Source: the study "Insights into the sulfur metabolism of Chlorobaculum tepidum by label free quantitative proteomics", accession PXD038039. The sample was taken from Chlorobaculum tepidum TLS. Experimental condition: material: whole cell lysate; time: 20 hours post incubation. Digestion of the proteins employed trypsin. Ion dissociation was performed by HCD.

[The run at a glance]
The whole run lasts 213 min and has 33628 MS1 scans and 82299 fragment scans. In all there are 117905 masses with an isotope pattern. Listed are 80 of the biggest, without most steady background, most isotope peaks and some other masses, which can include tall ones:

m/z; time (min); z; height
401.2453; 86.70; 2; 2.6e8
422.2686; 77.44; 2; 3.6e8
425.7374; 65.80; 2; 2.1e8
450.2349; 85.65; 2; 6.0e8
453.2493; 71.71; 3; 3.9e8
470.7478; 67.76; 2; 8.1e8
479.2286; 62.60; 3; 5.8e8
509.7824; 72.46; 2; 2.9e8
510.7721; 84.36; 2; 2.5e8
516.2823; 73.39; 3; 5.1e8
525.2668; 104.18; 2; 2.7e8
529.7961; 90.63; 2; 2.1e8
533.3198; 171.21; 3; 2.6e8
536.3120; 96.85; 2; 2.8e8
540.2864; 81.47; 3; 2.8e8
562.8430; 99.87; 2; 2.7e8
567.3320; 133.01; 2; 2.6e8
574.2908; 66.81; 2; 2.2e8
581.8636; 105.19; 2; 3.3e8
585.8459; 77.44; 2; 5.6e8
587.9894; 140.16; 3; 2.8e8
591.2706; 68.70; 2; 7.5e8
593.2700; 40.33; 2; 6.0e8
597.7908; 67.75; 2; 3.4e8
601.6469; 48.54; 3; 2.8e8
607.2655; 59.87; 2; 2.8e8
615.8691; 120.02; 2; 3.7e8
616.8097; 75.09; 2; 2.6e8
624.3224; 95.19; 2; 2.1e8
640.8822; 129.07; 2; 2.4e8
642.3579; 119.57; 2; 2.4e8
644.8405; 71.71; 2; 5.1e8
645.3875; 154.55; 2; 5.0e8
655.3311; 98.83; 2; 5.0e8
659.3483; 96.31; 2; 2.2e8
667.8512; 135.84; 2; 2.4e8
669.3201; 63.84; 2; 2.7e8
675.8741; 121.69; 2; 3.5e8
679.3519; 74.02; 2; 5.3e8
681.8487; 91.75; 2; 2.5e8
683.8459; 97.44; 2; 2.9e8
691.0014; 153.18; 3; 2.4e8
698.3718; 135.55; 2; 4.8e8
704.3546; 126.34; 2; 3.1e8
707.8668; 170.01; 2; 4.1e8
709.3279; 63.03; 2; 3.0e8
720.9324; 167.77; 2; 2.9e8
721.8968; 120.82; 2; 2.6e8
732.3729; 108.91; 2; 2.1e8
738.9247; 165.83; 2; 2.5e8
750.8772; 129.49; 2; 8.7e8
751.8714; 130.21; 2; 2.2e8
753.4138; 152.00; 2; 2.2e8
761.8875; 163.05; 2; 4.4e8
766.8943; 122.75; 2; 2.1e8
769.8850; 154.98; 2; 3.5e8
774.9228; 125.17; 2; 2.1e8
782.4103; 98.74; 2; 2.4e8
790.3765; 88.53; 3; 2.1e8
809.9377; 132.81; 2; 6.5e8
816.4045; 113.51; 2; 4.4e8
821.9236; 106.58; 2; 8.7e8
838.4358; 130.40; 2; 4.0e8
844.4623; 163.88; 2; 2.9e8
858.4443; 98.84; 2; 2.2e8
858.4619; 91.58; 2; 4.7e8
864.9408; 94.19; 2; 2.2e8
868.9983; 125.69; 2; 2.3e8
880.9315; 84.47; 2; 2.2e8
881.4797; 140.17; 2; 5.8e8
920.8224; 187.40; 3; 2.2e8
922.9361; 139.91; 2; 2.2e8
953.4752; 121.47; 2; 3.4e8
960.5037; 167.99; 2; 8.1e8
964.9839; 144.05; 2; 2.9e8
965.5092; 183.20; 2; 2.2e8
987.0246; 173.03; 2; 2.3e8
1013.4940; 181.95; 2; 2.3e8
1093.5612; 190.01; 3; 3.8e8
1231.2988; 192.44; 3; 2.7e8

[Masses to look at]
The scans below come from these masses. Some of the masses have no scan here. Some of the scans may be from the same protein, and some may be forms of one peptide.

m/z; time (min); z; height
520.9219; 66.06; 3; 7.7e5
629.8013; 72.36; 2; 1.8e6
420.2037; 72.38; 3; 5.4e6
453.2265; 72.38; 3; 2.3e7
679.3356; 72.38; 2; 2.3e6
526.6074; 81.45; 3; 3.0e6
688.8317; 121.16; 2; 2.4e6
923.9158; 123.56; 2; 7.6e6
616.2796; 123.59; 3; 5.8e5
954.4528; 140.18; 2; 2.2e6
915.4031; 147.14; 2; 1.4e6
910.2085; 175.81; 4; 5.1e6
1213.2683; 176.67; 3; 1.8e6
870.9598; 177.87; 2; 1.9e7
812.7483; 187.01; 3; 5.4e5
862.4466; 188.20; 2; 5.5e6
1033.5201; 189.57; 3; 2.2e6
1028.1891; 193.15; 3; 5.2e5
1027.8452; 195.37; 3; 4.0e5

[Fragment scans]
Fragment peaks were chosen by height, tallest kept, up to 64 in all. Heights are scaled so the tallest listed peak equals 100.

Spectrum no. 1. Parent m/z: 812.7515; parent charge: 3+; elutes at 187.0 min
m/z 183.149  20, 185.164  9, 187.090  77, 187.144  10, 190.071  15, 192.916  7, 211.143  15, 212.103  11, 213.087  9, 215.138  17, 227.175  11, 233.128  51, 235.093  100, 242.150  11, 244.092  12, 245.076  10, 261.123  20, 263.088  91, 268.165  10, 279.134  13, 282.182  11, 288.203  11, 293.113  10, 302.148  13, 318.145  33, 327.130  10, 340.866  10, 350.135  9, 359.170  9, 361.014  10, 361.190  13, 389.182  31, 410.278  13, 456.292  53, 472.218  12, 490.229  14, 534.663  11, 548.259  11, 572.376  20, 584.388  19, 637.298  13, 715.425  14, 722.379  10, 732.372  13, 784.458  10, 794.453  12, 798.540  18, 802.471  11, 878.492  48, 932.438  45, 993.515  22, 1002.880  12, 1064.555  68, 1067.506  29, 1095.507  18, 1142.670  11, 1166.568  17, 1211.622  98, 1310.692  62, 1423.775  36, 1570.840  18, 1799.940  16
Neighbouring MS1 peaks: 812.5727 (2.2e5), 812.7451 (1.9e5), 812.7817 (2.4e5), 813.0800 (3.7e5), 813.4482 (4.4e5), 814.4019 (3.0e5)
Labelled peaks: 183.149 is int IP-CO | 211.143 is int IP | 233.128 is int PY-CO | 235.093 is a2 | 245.076 is b2-H2O | 261.123 is int PY | 263.088 is b2 | 282.182 is int PAL | 288.203 is y2 | 318.145 is int PYG | 350.135 is int ADY | 389.182 is int PYGA | 410.278 is int KPAL | 456.292 is y4 | 490.229 is int PYGAT | 584.388 is y5 | 637.298 is int PYGATF | 715.425 is y6 | 878.492 is y7 | 993.515 is y8 | 1064.555 is y9 | 1211.622 is y10 | 1310.692 is y11 | 1423.775 is y12 | 1570.840 is y13 | 1799.940 is y16
Suggested sequence: MMIPYGATFLVFADYMKPALR at M+1
Reliability: near certain

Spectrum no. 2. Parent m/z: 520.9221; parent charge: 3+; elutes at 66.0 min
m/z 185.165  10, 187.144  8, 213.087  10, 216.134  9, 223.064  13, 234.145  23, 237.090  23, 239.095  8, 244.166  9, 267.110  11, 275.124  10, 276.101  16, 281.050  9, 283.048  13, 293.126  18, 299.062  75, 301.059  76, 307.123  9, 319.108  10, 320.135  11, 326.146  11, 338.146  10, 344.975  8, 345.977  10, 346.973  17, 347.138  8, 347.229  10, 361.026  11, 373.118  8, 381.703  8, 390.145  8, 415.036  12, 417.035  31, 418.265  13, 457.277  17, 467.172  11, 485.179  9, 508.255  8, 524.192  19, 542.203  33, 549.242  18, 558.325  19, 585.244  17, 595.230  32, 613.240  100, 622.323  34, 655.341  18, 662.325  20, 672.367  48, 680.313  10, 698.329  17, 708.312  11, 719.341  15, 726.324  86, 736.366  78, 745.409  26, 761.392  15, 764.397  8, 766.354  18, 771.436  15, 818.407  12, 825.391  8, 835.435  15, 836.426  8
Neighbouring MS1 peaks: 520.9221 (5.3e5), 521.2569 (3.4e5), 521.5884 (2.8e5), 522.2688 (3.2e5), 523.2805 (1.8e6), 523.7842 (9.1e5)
Labelled peaks: 216.134 is y2-H2O | 234.145 is y2 | 267.110 is b2 | 276.101 is int AM(+15.99)G | 307.123 is b6++ | 319.108 is int NGM(+15.99) | 320.135 is b3-H2O | 338.146 is b3 | 347.138 is int AM(+15.99)GA | 347.229 is y3 | 390.145 is int NGM(+15.99)A | 418.265 is y4 | 467.172 is b4-H2O | 485.179 is b4 | 524.192 is b5-H2O | 542.203 is b5 | 549.242 is b6-CH4SO | 558.325 is y6-CH4SO | 585.244 is a6 | 595.230 is b6-H2O | 613.240 is b6 | 622.323 is y6 | 662.325 is b7-CH4SO | 672.367 is y7-CH4SO | 698.329 is a7 | 708.312 is b7-H2O | 719.341 is y7-NH3 | 726.324 is b7 | 736.366 is y7 | 761.392 is b8-CH4SO | 771.436 is y8-CH4SO | 818.407 is y8-NH3 | 825.391 is b8 | 835.435 is y8
Suggested sequence: EHAM(+15.99)GALVNGM(+15.99)ALSK
Reliability: near certain

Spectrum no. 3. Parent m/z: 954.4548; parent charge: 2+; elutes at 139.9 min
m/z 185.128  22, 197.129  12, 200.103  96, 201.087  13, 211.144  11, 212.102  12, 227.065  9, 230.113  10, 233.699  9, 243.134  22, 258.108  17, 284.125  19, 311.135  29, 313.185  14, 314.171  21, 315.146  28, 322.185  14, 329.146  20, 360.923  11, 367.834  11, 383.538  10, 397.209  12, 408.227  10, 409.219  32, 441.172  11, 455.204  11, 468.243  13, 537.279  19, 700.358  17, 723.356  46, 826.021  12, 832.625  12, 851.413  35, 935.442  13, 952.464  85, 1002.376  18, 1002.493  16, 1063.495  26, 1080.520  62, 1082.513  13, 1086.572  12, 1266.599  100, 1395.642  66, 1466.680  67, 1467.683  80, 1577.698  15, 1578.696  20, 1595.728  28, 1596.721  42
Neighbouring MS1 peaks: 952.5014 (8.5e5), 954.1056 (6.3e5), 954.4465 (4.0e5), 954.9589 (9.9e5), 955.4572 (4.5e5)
Labelled peaks: 185.128 is int AL | 200.103 is b3 | 201.087 is int EA | 212.102 is int QT-H2O | 230.113 is int QT | 243.134 is int LE | 313.185 is b4 | 314.171 is int ALE | 315.146 is int WQ | 322.185 is y2 | 409.219 is y3 | 537.279 is y4 | 723.356 is y5 | 851.413 is y6 | 935.442 is y7-NH3 | 952.464 is y7 | 1063.495 is y8-NH3 | 1080.520 is y8 | 1266.599 is y9 | 1395.642 is y10 | 1466.680 is y11 | 1467.683 is y11 M+1 | 1577.698 is y12-H2O | 1578.696 is y12-NH3 | 1595.728 is y12 | 1596.721 is y12 M+1
Suggested sequence: GAALEAEWQTQWQSFR
Reliability: near certain

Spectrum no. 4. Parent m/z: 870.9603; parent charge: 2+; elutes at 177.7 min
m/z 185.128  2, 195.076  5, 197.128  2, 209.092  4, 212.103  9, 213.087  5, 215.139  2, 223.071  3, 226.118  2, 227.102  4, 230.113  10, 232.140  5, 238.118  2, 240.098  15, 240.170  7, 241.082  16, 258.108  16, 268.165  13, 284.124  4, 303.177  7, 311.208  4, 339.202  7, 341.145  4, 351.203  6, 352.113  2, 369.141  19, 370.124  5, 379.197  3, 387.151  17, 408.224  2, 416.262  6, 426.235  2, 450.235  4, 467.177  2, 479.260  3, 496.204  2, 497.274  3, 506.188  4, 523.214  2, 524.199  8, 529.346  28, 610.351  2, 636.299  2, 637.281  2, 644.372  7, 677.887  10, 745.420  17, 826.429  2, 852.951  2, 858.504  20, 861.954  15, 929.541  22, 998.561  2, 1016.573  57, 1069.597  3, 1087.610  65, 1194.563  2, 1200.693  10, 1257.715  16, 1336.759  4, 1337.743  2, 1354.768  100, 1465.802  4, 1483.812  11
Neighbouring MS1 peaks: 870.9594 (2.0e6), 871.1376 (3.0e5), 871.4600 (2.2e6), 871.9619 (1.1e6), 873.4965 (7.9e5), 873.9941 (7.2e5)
Labelled peaks: 185.128 is int LA | 197.128 is int LT-H2O | 209.092 is int EP-H2O | 215.139 is int LT | 227.102 is int EP | 230.113 is a2 | 232.140 is y2 | 240.098 is b2-H2O | 241.082 is b2-NH3 | 258.108 is b2 | 268.165 is int PGL | 284.124 is int EPG | 303.177 is y3 | 339.202 is int PGLA | 369.141 is b3-H2O | 370.124 is b3-NH3 | 387.151 is b3 | 416.262 is y4 | 426.235 is int PGLAS | 467.177 is b4-NH3 | 497.274 is int PGLASA | 523.214 is b5-H2O | 524.199 is b5-NH3 | 529.346 is y5 | 636.299 is b6-H2O | 637.281 is b6-NH3 | 644.372 is y6 | 677.887 is y14++ | 745.420 is y7 | 858.504 is y8 | 861.954 is p-H2O++ | 929.541 is y9 | 998.561 is y10-H2O | 1016.573 is y10 | 1069.597 is y11-H2O | 1087.610 is y11 | 1194.563 is b12-H2O | 1200.693 is y12 | 1257.715 is y13 | 1336.759 is y14-H2O | 1337.743 is y14-NH3 | 1354.768 is y14 | 1465.802 is y15-H2O | 1483.812 is y15
Suggested sequence: QEEPGLASALTDLLAGR
Reliability: near certain

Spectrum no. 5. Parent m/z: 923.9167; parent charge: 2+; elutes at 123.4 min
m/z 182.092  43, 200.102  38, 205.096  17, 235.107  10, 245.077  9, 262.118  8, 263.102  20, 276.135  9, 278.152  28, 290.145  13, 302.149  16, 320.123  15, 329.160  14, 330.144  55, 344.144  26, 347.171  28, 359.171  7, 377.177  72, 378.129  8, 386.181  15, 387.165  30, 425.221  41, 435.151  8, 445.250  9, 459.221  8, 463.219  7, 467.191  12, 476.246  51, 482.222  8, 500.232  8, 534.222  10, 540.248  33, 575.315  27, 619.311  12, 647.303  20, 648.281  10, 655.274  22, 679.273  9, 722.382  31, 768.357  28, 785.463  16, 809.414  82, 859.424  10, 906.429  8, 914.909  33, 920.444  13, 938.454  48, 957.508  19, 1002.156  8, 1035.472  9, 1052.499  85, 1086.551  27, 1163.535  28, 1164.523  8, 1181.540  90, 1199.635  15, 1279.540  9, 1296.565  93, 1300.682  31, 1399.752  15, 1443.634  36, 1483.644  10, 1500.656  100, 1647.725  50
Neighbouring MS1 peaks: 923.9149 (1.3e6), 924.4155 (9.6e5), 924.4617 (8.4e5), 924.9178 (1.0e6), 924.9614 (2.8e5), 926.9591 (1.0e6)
Labelled peaks: 182.092 is b2-H2O | 200.102 is b2 | 205.096 is int FG | 235.107 is int SF | 245.077 is int DE | 263.102 is int FD | 276.135 is int AFG | 290.145 is y2 | 320.123 is int GFD | 329.160 is b3-H2O | 330.144 is b3-NH3 | 347.171 is b3 | 377.177 is y3 | 386.181 is b4-H2O | 387.165 is b4-NH3 | 459.221 is y4-NH3 | 463.219 is int ESFV | 467.191 is int FGFD | 476.246 is y4 | 575.315 is y5 | 648.281 is b6-H2O | 722.382 is y6 | 809.414 is y7 | 914.909 is p-H2O++ | 920.444 is y8-H2O | 938.454 is y8 | 1035.472 is y9-NH3 | 1052.499 is y9 | 1163.535 is y10-H2O | 1164.523 is y10-NH3 | 1181.540 is y10 | 1279.540 is y11-NH3 | 1296.565 is y11 | 1443.634 is y12 | 1500.656 is y13 | 1647.725 is y14
Suggested sequence: QAFGFDENESFVVSDR
Reliability: near certain

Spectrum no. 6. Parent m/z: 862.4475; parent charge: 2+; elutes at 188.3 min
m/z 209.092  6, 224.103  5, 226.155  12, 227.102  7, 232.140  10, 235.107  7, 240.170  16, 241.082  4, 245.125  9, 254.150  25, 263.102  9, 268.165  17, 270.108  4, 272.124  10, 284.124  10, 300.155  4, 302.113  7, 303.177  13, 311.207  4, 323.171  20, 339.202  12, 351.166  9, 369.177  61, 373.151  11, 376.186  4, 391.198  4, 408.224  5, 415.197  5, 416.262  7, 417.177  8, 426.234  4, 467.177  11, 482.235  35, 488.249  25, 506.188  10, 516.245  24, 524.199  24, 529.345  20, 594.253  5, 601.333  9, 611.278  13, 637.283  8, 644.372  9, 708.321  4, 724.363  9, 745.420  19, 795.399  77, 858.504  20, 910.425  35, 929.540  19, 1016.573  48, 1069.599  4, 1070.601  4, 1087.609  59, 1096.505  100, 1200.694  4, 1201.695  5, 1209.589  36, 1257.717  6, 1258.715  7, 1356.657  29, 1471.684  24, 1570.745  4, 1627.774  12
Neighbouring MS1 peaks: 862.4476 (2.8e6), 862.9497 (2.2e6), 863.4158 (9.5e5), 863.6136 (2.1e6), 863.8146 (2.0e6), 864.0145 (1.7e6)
Relative to scan 4, the neutral mass is about 17.03 Da lighter. Recurring here: that scan's y6, y7, y8, y9, y10, y11, y12 and y13. Moved by the same mass: scan 4's b2 to 241.082.
Labelled peaks: 232.140 is y2 | 241.082 is b2 | 268.165 is int PGL | 284.124 is int EPG | 303.177 is y3 | 339.202 is int PGLA | 416.262 is y4 | 426.234 is int PGLAS | 467.177 is b4 | 506.188 is b5-H2O | 524.199 is b5 | 529.345 is y5 | 637.283 is b6 | 644.372 is y6 | 708.321 is b7 | 745.420 is y7 | 858.504 is y8 | 929.540 is y9 | 1016.573 is y10 | 1069.599 is y11-H2O | 1070.601 is y11-H2O M+1 | 1087.609 is y11 | 1200.694 is y12 | 1201.695 is y12 M+1 | 1257.717 is y13 | 1258.715 is y13 M+1
Suggested sequence: (-17.03)-QEEPGLASALTDLLAGR
Reliability: near certain

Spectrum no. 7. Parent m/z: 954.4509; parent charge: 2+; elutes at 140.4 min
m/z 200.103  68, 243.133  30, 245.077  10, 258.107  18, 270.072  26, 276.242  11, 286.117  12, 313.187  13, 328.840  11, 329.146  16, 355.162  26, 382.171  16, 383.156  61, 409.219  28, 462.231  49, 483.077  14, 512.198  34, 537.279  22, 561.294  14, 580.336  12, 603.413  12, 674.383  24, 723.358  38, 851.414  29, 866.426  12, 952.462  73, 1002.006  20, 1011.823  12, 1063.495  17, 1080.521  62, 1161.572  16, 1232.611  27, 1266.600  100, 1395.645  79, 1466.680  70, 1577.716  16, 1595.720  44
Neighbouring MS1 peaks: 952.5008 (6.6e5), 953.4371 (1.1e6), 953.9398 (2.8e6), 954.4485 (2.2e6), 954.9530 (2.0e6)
Same precursor as scan 3. Shared peaks include scan 3's y5, y6, y7, y8, y9, y10, y11 and y12.
Labelled peaks: 200.103 is b3 | 243.133 is int LE | 313.187 is b4 | 409.219 is y3 | 537.279 is y4 | 723.358 is y5 | 851.414 is y6 | 952.462 is y7 | 1063.495 is y8-NH3 | 1080.521 is y8 | 1266.600 is y9 | 1395.645 is y10 | 1466.680 is y11 | 1577.716 is y12-H2O | 1595.720 is y12
Suggested sequence: GAALEAEWQTQWQSFR
Reliability: near certain

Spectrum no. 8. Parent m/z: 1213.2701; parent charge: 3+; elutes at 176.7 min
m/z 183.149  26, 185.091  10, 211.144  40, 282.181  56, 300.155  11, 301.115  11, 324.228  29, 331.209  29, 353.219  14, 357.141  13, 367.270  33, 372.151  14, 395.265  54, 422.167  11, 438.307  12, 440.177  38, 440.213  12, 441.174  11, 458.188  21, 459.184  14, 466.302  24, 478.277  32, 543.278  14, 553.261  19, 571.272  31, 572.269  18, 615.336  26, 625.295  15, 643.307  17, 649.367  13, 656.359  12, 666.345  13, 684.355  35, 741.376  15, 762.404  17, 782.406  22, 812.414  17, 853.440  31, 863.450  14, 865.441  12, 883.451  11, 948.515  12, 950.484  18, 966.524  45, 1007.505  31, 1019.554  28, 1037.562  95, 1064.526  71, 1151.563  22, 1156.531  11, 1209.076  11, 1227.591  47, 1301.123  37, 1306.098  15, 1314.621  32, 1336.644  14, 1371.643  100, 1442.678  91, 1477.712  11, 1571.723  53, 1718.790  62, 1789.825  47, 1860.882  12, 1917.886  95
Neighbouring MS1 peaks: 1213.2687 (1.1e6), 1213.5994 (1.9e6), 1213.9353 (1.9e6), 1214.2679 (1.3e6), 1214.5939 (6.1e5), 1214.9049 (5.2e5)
Labelled peaks: 183.149 is int PL-CO | 185.091 is int PS | 211.144 is int PL | 282.181 is b3 | 300.155 is int ADL | 324.228 is int PLL | 331.209 is y3 | 357.141 is int PSN(+0.98)G | 367.270 is a4 | 395.265 is b4 | 438.307 is a5 | 458.188 is int PSN(+0.98)GT | 466.302 is b5 | 478.277 is y4 | 571.272 is int PSN(+0.98)GTL | 615.336 is y5 | 649.367 is b8-H2O | 762.404 is y6 | 853.440 is b10 | 863.450 is y7 | 948.515 is b11-H2O | 950.484 is y8 | 966.524 is b11 | 1007.505 is y9 | 1019.554 is b12-H2O | 1037.562 is b12 | 1064.526 is y10 | 1151.563 is y23++ | 1209.076 is y24++ | 1227.591 is y11 | 1301.123 is y26++ | 1314.621 is y12 | 1336.644 is y27++ | 1371.643 is y13 | 1442.678 is y14 | 1477.712 is b17-NH3 | 1571.723 is y15 | 1718.790 is y16 | 1789.825 is y17 | 1917.886 is y19
Suggested sequence: APLLAGGSADLAPSN(+0.98)GTLIGAAFEAGSYGGSTFHFGVR
Reliability: near certain

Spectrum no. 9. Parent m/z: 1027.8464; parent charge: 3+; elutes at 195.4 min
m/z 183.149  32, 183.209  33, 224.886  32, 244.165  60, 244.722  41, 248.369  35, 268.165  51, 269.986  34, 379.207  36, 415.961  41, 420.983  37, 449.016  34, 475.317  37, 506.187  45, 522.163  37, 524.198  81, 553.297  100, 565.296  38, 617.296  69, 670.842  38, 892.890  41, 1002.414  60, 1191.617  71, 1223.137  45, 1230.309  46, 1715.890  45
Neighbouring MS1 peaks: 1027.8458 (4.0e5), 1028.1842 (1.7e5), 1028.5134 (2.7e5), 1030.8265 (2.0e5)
Labelled peaks: 244.165 is y2 | 268.165 is int PGL | 506.187 is b5-H2O | 524.198 is b5 | 553.297 is y5-CH4SO | 617.296 is y5 | 1223.137 is y22++
Suggested sequence: (-17.03)-QEEPGLASALTDLLAGRFPESWLPEM(+15.99)PK
Reliability: toss-up

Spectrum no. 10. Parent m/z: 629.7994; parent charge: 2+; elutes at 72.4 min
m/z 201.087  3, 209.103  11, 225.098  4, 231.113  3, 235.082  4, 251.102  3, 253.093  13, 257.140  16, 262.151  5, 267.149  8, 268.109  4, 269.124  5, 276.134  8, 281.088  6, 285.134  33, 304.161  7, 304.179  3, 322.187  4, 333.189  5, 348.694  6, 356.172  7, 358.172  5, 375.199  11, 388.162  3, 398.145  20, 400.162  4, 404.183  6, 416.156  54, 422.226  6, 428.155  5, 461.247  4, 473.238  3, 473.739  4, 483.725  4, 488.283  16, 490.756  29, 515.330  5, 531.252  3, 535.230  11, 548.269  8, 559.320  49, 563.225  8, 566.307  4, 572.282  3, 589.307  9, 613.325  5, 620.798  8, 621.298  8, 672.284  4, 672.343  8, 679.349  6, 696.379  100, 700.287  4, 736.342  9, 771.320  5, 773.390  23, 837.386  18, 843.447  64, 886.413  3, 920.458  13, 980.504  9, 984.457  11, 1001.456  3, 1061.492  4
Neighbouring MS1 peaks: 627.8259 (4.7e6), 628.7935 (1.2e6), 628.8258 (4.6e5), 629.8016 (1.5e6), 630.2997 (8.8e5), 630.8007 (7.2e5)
Labelled peaks: 201.087 is int AE | 209.103 is int HA | 225.098 is int DH-CO | 251.102 is a2 | 253.093 is int DH | 257.140 is int HF-CO | 285.134 is int HF | 304.161 is y2 | 322.187 is int HAI | 348.694 is y6++ | 356.172 is int FHA | 358.172 is y3-NH3 | 375.199 is y3 | 388.162 is a3 | 398.145 is b3-H2O | 400.162 is int DHF | 416.156 is b3 | 422.226 is y7++ | 488.283 is y4 | 490.756 is y8++ | 535.230 is a4 | 548.269 is y9++ | 559.320 is y5 | 563.225 is b4 | 620.798 is p-H2O++ | 621.298 is p-H2O++ M+1 | 672.284 is a5 | 679.349 is y6-NH3 | 696.379 is y6 | 700.287 is b5 | 771.320 is b6 | 843.447 is y7 | 980.504 is y8
Suggested sequence: YDHFHAIAER
Reliability: near certain

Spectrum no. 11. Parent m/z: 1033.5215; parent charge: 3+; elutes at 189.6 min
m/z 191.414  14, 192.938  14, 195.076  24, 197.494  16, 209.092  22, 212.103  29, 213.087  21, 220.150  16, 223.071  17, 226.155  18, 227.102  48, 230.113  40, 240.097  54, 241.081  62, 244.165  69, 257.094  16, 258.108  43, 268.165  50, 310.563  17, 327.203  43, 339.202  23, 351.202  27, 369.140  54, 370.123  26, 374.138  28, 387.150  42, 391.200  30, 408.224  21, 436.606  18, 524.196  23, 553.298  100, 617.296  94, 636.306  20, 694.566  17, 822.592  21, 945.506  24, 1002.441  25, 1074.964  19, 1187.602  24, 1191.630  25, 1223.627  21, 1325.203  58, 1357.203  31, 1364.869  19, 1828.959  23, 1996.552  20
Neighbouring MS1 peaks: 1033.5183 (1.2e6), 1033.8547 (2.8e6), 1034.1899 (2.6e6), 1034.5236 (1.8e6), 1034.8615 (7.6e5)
Labelled peaks: 226.155 is y2-H2O | 230.113 is a2 | 240.097 is b2-H2O | 241.081 is b2-NH3 | 244.165 is y2 | 258.108 is b2 | 268.165 is int PGL | 327.203 is y3-CH4SO | 339.202 is int PGLA | 369.140 is b3-H2O | 370.123 is b3-NH3 | 374.138 is int PEM(+15.99) | 387.150 is b3 | 391.200 is y3 | 524.196 is b5-NH3 | 553.298 is y5-CH4SO | 617.296 is y5 | 1187.602 is y21++
Suggested sequence: QEEPGLASALTDLLAGRFPESWLPEM(+15.99)PK
Reliability: toss-up

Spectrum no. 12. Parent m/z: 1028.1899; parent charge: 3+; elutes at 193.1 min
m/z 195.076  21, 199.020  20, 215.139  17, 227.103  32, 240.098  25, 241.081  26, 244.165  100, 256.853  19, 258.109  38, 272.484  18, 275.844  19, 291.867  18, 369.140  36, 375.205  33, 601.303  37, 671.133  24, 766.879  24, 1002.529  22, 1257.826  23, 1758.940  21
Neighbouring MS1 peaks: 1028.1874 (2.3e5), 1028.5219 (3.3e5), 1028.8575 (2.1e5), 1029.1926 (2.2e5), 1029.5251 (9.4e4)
Labelled peaks: 215.139 is int LT | 227.103 is int EP | 240.098 is b2-H2O | 241.081 is b2-NH3 | 244.165 is y2 | 258.109 is b2 | 369.140 is b3-H2O | 375.205 is y3 | 601.303 is y5
Suggested sequence: QEEPGLASALTDLLAGRFPESWLPEMPK
Reliability: toss-up

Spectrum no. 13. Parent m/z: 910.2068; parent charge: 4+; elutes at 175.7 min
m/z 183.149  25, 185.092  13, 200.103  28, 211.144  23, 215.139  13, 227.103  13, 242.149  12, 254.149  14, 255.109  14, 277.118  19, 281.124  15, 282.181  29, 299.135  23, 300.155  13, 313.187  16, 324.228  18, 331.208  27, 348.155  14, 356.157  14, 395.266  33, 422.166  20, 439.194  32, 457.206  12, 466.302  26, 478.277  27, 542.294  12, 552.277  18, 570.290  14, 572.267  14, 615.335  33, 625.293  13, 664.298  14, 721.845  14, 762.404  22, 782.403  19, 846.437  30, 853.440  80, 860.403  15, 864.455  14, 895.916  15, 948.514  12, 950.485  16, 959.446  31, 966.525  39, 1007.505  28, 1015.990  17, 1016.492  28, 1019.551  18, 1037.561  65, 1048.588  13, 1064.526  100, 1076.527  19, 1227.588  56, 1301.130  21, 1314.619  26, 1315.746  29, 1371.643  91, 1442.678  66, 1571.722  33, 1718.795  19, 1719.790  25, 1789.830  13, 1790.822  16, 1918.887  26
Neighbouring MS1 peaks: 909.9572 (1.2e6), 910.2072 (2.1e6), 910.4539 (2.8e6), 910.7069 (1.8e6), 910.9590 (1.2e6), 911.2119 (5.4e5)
Labelled peaks: 183.149 is int PL-CO | 185.092 is int PS | 200.103 is int GAA | 211.144 is int PL | 215.139 is int TL | 242.149 is int LAG | 277.118 is int FE | 282.181 is b3 | 300.155 is int ADL | 313.187 is int IGAA | 324.228 is int PLL | 331.208 is y3 | 348.155 is int AFE | 395.266 is b4 | 466.302 is b5 | 478.277 is y4 | 615.335 is y5 | 721.845 is y14++ | 762.404 is y6 | 853.440 is b10 | 948.514 is b11-H2O | 950.485 is y8 | 959.446 is y19++ | 966.525 is b11 | 1007.505 is y9 | 1015.990 is y20++ | 1016.492 is y20++ M+1 | 1019.551 is b12-H2O | 1037.561 is b12 | 1064.526 is y10 | 1227.588 is y11 | 1301.130 is y26++ | 1314.619 is y12 | 1371.643 is y13 | 1442.678 is y14 | 1571.722 is y15 | 1718.795 is y16 | 1719.790 is y16 M+1 | 1789.830 is y17 | 1790.822 is y17 M+1
Suggested sequence: APLLAGGSADLAPSN(+0.98)GTLIGAAFEAGSYGGSTFHFGVR
Reliability: toss-up
Next best: APLLAGGSADLAPSNGTLIGAAFEAGSYGGSTFHFGVR at M+1 [toss-up]

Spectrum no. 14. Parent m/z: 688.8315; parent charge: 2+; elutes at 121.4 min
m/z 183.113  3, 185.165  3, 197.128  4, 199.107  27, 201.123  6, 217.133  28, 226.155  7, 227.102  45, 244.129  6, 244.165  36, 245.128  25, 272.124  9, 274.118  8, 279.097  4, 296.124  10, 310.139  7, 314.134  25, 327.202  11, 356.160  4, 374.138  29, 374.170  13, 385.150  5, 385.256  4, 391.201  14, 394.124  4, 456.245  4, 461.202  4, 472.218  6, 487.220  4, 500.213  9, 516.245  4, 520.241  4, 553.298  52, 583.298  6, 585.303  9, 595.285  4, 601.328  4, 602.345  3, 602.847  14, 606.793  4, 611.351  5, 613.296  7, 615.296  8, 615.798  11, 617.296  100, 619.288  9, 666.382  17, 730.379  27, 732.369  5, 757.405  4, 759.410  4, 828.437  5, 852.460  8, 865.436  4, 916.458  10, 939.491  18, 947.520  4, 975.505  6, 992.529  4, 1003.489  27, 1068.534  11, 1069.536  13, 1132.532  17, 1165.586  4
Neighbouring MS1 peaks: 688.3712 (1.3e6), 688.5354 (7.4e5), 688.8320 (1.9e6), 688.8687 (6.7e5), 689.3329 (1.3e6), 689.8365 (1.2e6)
Labelled peaks: 199.107 is int PE-CO | 217.133 is a2 | 226.155 is y2-H2O | 227.102 is int PE | 244.165 is y2 | 245.128 is b2 | 274.118 is int SW | 296.124 is int PES-H2O | 314.134 is int PES | 327.202 is y3-CH4SO | 356.160 is b3-H2O | 374.138 is int PEM(+15.99) | 374.170 is b3 | 391.201 is y3 | 456.245 is y4-CH4SO | 461.202 is b4 | 487.220 is int LPEM(+15.99) | 500.213 is int PESW | 516.245 is int ESWL | 520.241 is y4 | 553.298 is y5-CH4SO | 583.298 is y10-CH4SO++ | 613.296 is int PESWL | 615.296 is y10++ | 615.798 is y10++ M+1 | 617.296 is y5 | 666.382 is y6-CH4SO | 730.379 is y6 | 852.460 is y7-CH4SO | 916.458 is y7 | 939.491 is y8-CH4SO | 1003.489 is y8 | 1068.534 is y9-CH4SO | 1069.536 is y9-CH4SO M+1 | 1132.532 is y9 | 1165.586 is y10-CH4SO
Suggested sequence: FPESWLPEM(+15.99)PK
Reliability: near certain

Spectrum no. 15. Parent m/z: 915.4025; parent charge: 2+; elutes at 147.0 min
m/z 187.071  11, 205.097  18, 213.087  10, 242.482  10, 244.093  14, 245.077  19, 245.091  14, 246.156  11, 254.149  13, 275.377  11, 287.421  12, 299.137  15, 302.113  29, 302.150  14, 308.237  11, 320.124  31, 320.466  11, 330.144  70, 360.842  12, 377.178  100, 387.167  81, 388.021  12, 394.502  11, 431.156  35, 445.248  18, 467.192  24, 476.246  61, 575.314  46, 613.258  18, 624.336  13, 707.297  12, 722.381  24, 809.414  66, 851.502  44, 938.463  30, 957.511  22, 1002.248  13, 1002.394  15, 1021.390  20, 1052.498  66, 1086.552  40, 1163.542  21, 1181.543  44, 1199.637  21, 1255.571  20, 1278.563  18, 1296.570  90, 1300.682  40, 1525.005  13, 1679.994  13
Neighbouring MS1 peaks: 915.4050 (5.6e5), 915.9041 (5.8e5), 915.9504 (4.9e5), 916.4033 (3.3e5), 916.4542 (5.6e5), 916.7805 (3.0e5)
Against scan 5, the neutral mass is about 17.03 Da lighter. The peaks in common include scan 5's y4, y5, y6, y7, y8, y9, y10 and y11. Shifted by that mass: that scan's b3 to 330.144.
Labelled peaks: 205.097 is int FG | 244.093 is int EN | 245.077 is int DE | 302.150 is a3 | 320.124 is int GFD | 330.144 is b3 | 377.178 is y3 | 387.167 is b4 | 467.192 is int FGFD | 476.246 is y4 | 575.314 is y5 | 722.381 is y6 | 809.414 is y7 | 938.463 is y8 | 1021.390 is b9 | 1052.498 is y9 | 1163.542 is y10-H2O | 1181.543 is y10 | 1278.563 is y11-H2O | 1296.570 is y11
Suggested sequence: (-17.03)-QAFGFDENESFVVSDR
Reliability: near certain

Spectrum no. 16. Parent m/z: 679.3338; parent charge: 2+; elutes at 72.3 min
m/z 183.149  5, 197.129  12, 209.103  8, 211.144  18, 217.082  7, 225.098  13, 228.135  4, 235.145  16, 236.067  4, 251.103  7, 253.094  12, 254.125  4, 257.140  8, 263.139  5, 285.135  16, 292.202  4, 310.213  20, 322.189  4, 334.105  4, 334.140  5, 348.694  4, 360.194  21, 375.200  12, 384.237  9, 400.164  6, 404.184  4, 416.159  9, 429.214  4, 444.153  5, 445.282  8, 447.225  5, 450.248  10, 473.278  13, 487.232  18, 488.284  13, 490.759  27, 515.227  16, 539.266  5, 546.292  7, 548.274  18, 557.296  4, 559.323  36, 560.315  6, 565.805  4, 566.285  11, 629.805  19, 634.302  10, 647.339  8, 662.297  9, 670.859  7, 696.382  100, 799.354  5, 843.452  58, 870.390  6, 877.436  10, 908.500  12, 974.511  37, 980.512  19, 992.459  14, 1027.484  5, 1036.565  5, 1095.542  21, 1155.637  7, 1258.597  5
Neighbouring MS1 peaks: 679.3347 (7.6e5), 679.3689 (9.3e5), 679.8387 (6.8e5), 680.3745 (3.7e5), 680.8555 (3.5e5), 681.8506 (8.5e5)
Against scan 10, the neutral mass is about 99.07 Da heavier. The two peak together, so the shorter may have broken off the longer in the ion source. The peaks in common include scan 10's y4, y5, y6, y6++, y7, y8, y8++ and y9++. Moved by the same mass: that scan's b3 to 515.227 (b4 here), b4 to 662.297 (b5 here), b5 to 799.354 (b6 here), b6 to 870.390 (b7 here).
Labelled peaks: 209.103 is int HA | 225.098 is int DH-CO | 235.145 is a2 | 253.094 is int DH | 257.140 is int HF-CO | 263.139 is b2 | 285.135 is int HF | 322.189 is int HAI | 348.694 is y6++ | 375.200 is y3 | 400.164 is int DHF | 416.159 is int YDH | 487.232 is a4 | 488.284 is y4 | 490.759 is y8++ | 515.227 is b4 | 539.266 is y9-H2O++ | 548.274 is y9++ | 559.323 is y5 | 629.805 is y10++ | 634.302 is a5 | 662.297 is b5 | 696.382 is y6 | 799.354 is b6 | 843.452 is y7 | 870.390 is b7 | 980.512 is y8 | 1095.542 is y9 | 1258.597 is y10
Suggested sequence: VYDHFHAIAER
Reliability: near certain

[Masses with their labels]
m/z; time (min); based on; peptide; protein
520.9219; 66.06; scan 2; EHAM(+15.99)GALVNGM(+15.99)ALSK; tkt
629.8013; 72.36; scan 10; YDHFHAIAER; tkt
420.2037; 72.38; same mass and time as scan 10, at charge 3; YDHFHAIAER; tkt
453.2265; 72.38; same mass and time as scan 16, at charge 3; VYDHFHAIAER; tkt
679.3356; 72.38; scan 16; VYDHFHAIAER; tkt
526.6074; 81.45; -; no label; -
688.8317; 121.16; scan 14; FPESWLPEM(+15.99)PK; tkt
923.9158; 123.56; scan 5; QAFGFDENESFVVSDR; tkt
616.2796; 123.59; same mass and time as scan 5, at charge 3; QAFGFDENESFVVSDR; tkt
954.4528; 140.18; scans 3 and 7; GAALEAEWQTQWQSFR; tkt
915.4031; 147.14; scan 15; (-17.03)-QAFGFDENESFVVSDR; tkt
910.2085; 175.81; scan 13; APLLAGGSADLAPSN(+0.98)GTLIGAAFEAGSYGGSTFHFGVR (uncertain); tkt
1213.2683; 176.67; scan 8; APLLAGGSADLAPSN(+0.98)GTLIGAAFEAGSYGGSTFHFGVR; tkt
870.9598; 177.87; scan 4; QEEPGLASALTDLLAGR; tkt
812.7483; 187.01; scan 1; MMIPYGATFLVFADYMKPALR at M+1; tkt
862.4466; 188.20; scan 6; (-17.03)-QEEPGLASALTDLLAGR; tkt
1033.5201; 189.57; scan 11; QEEPGLASALTDLLAGRFPESWLPEM(+15.99)PK (uncertain); tkt, if the peptide is right
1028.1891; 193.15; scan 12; QEEPGLASALTDLLAGRFPESWLPEMPK (uncertain); tkt, if the peptide is right
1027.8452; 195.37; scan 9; (-17.03)-QEEPGLASALTDLLAGRFPESWLPEM(+15.99)PK (uncertain); tkt, if the peptide is right

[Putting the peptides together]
- Scans 1, 2, 3, 4, 5, 6, 7, 8, 10, 13, 14, 15 and 16: 9 peptides of Transketolase (tkt, Q8KBB9). These scans cover residues 296-366 and 390-463 of its 688 residues. Scans 9, 11 and 12 may belong here too.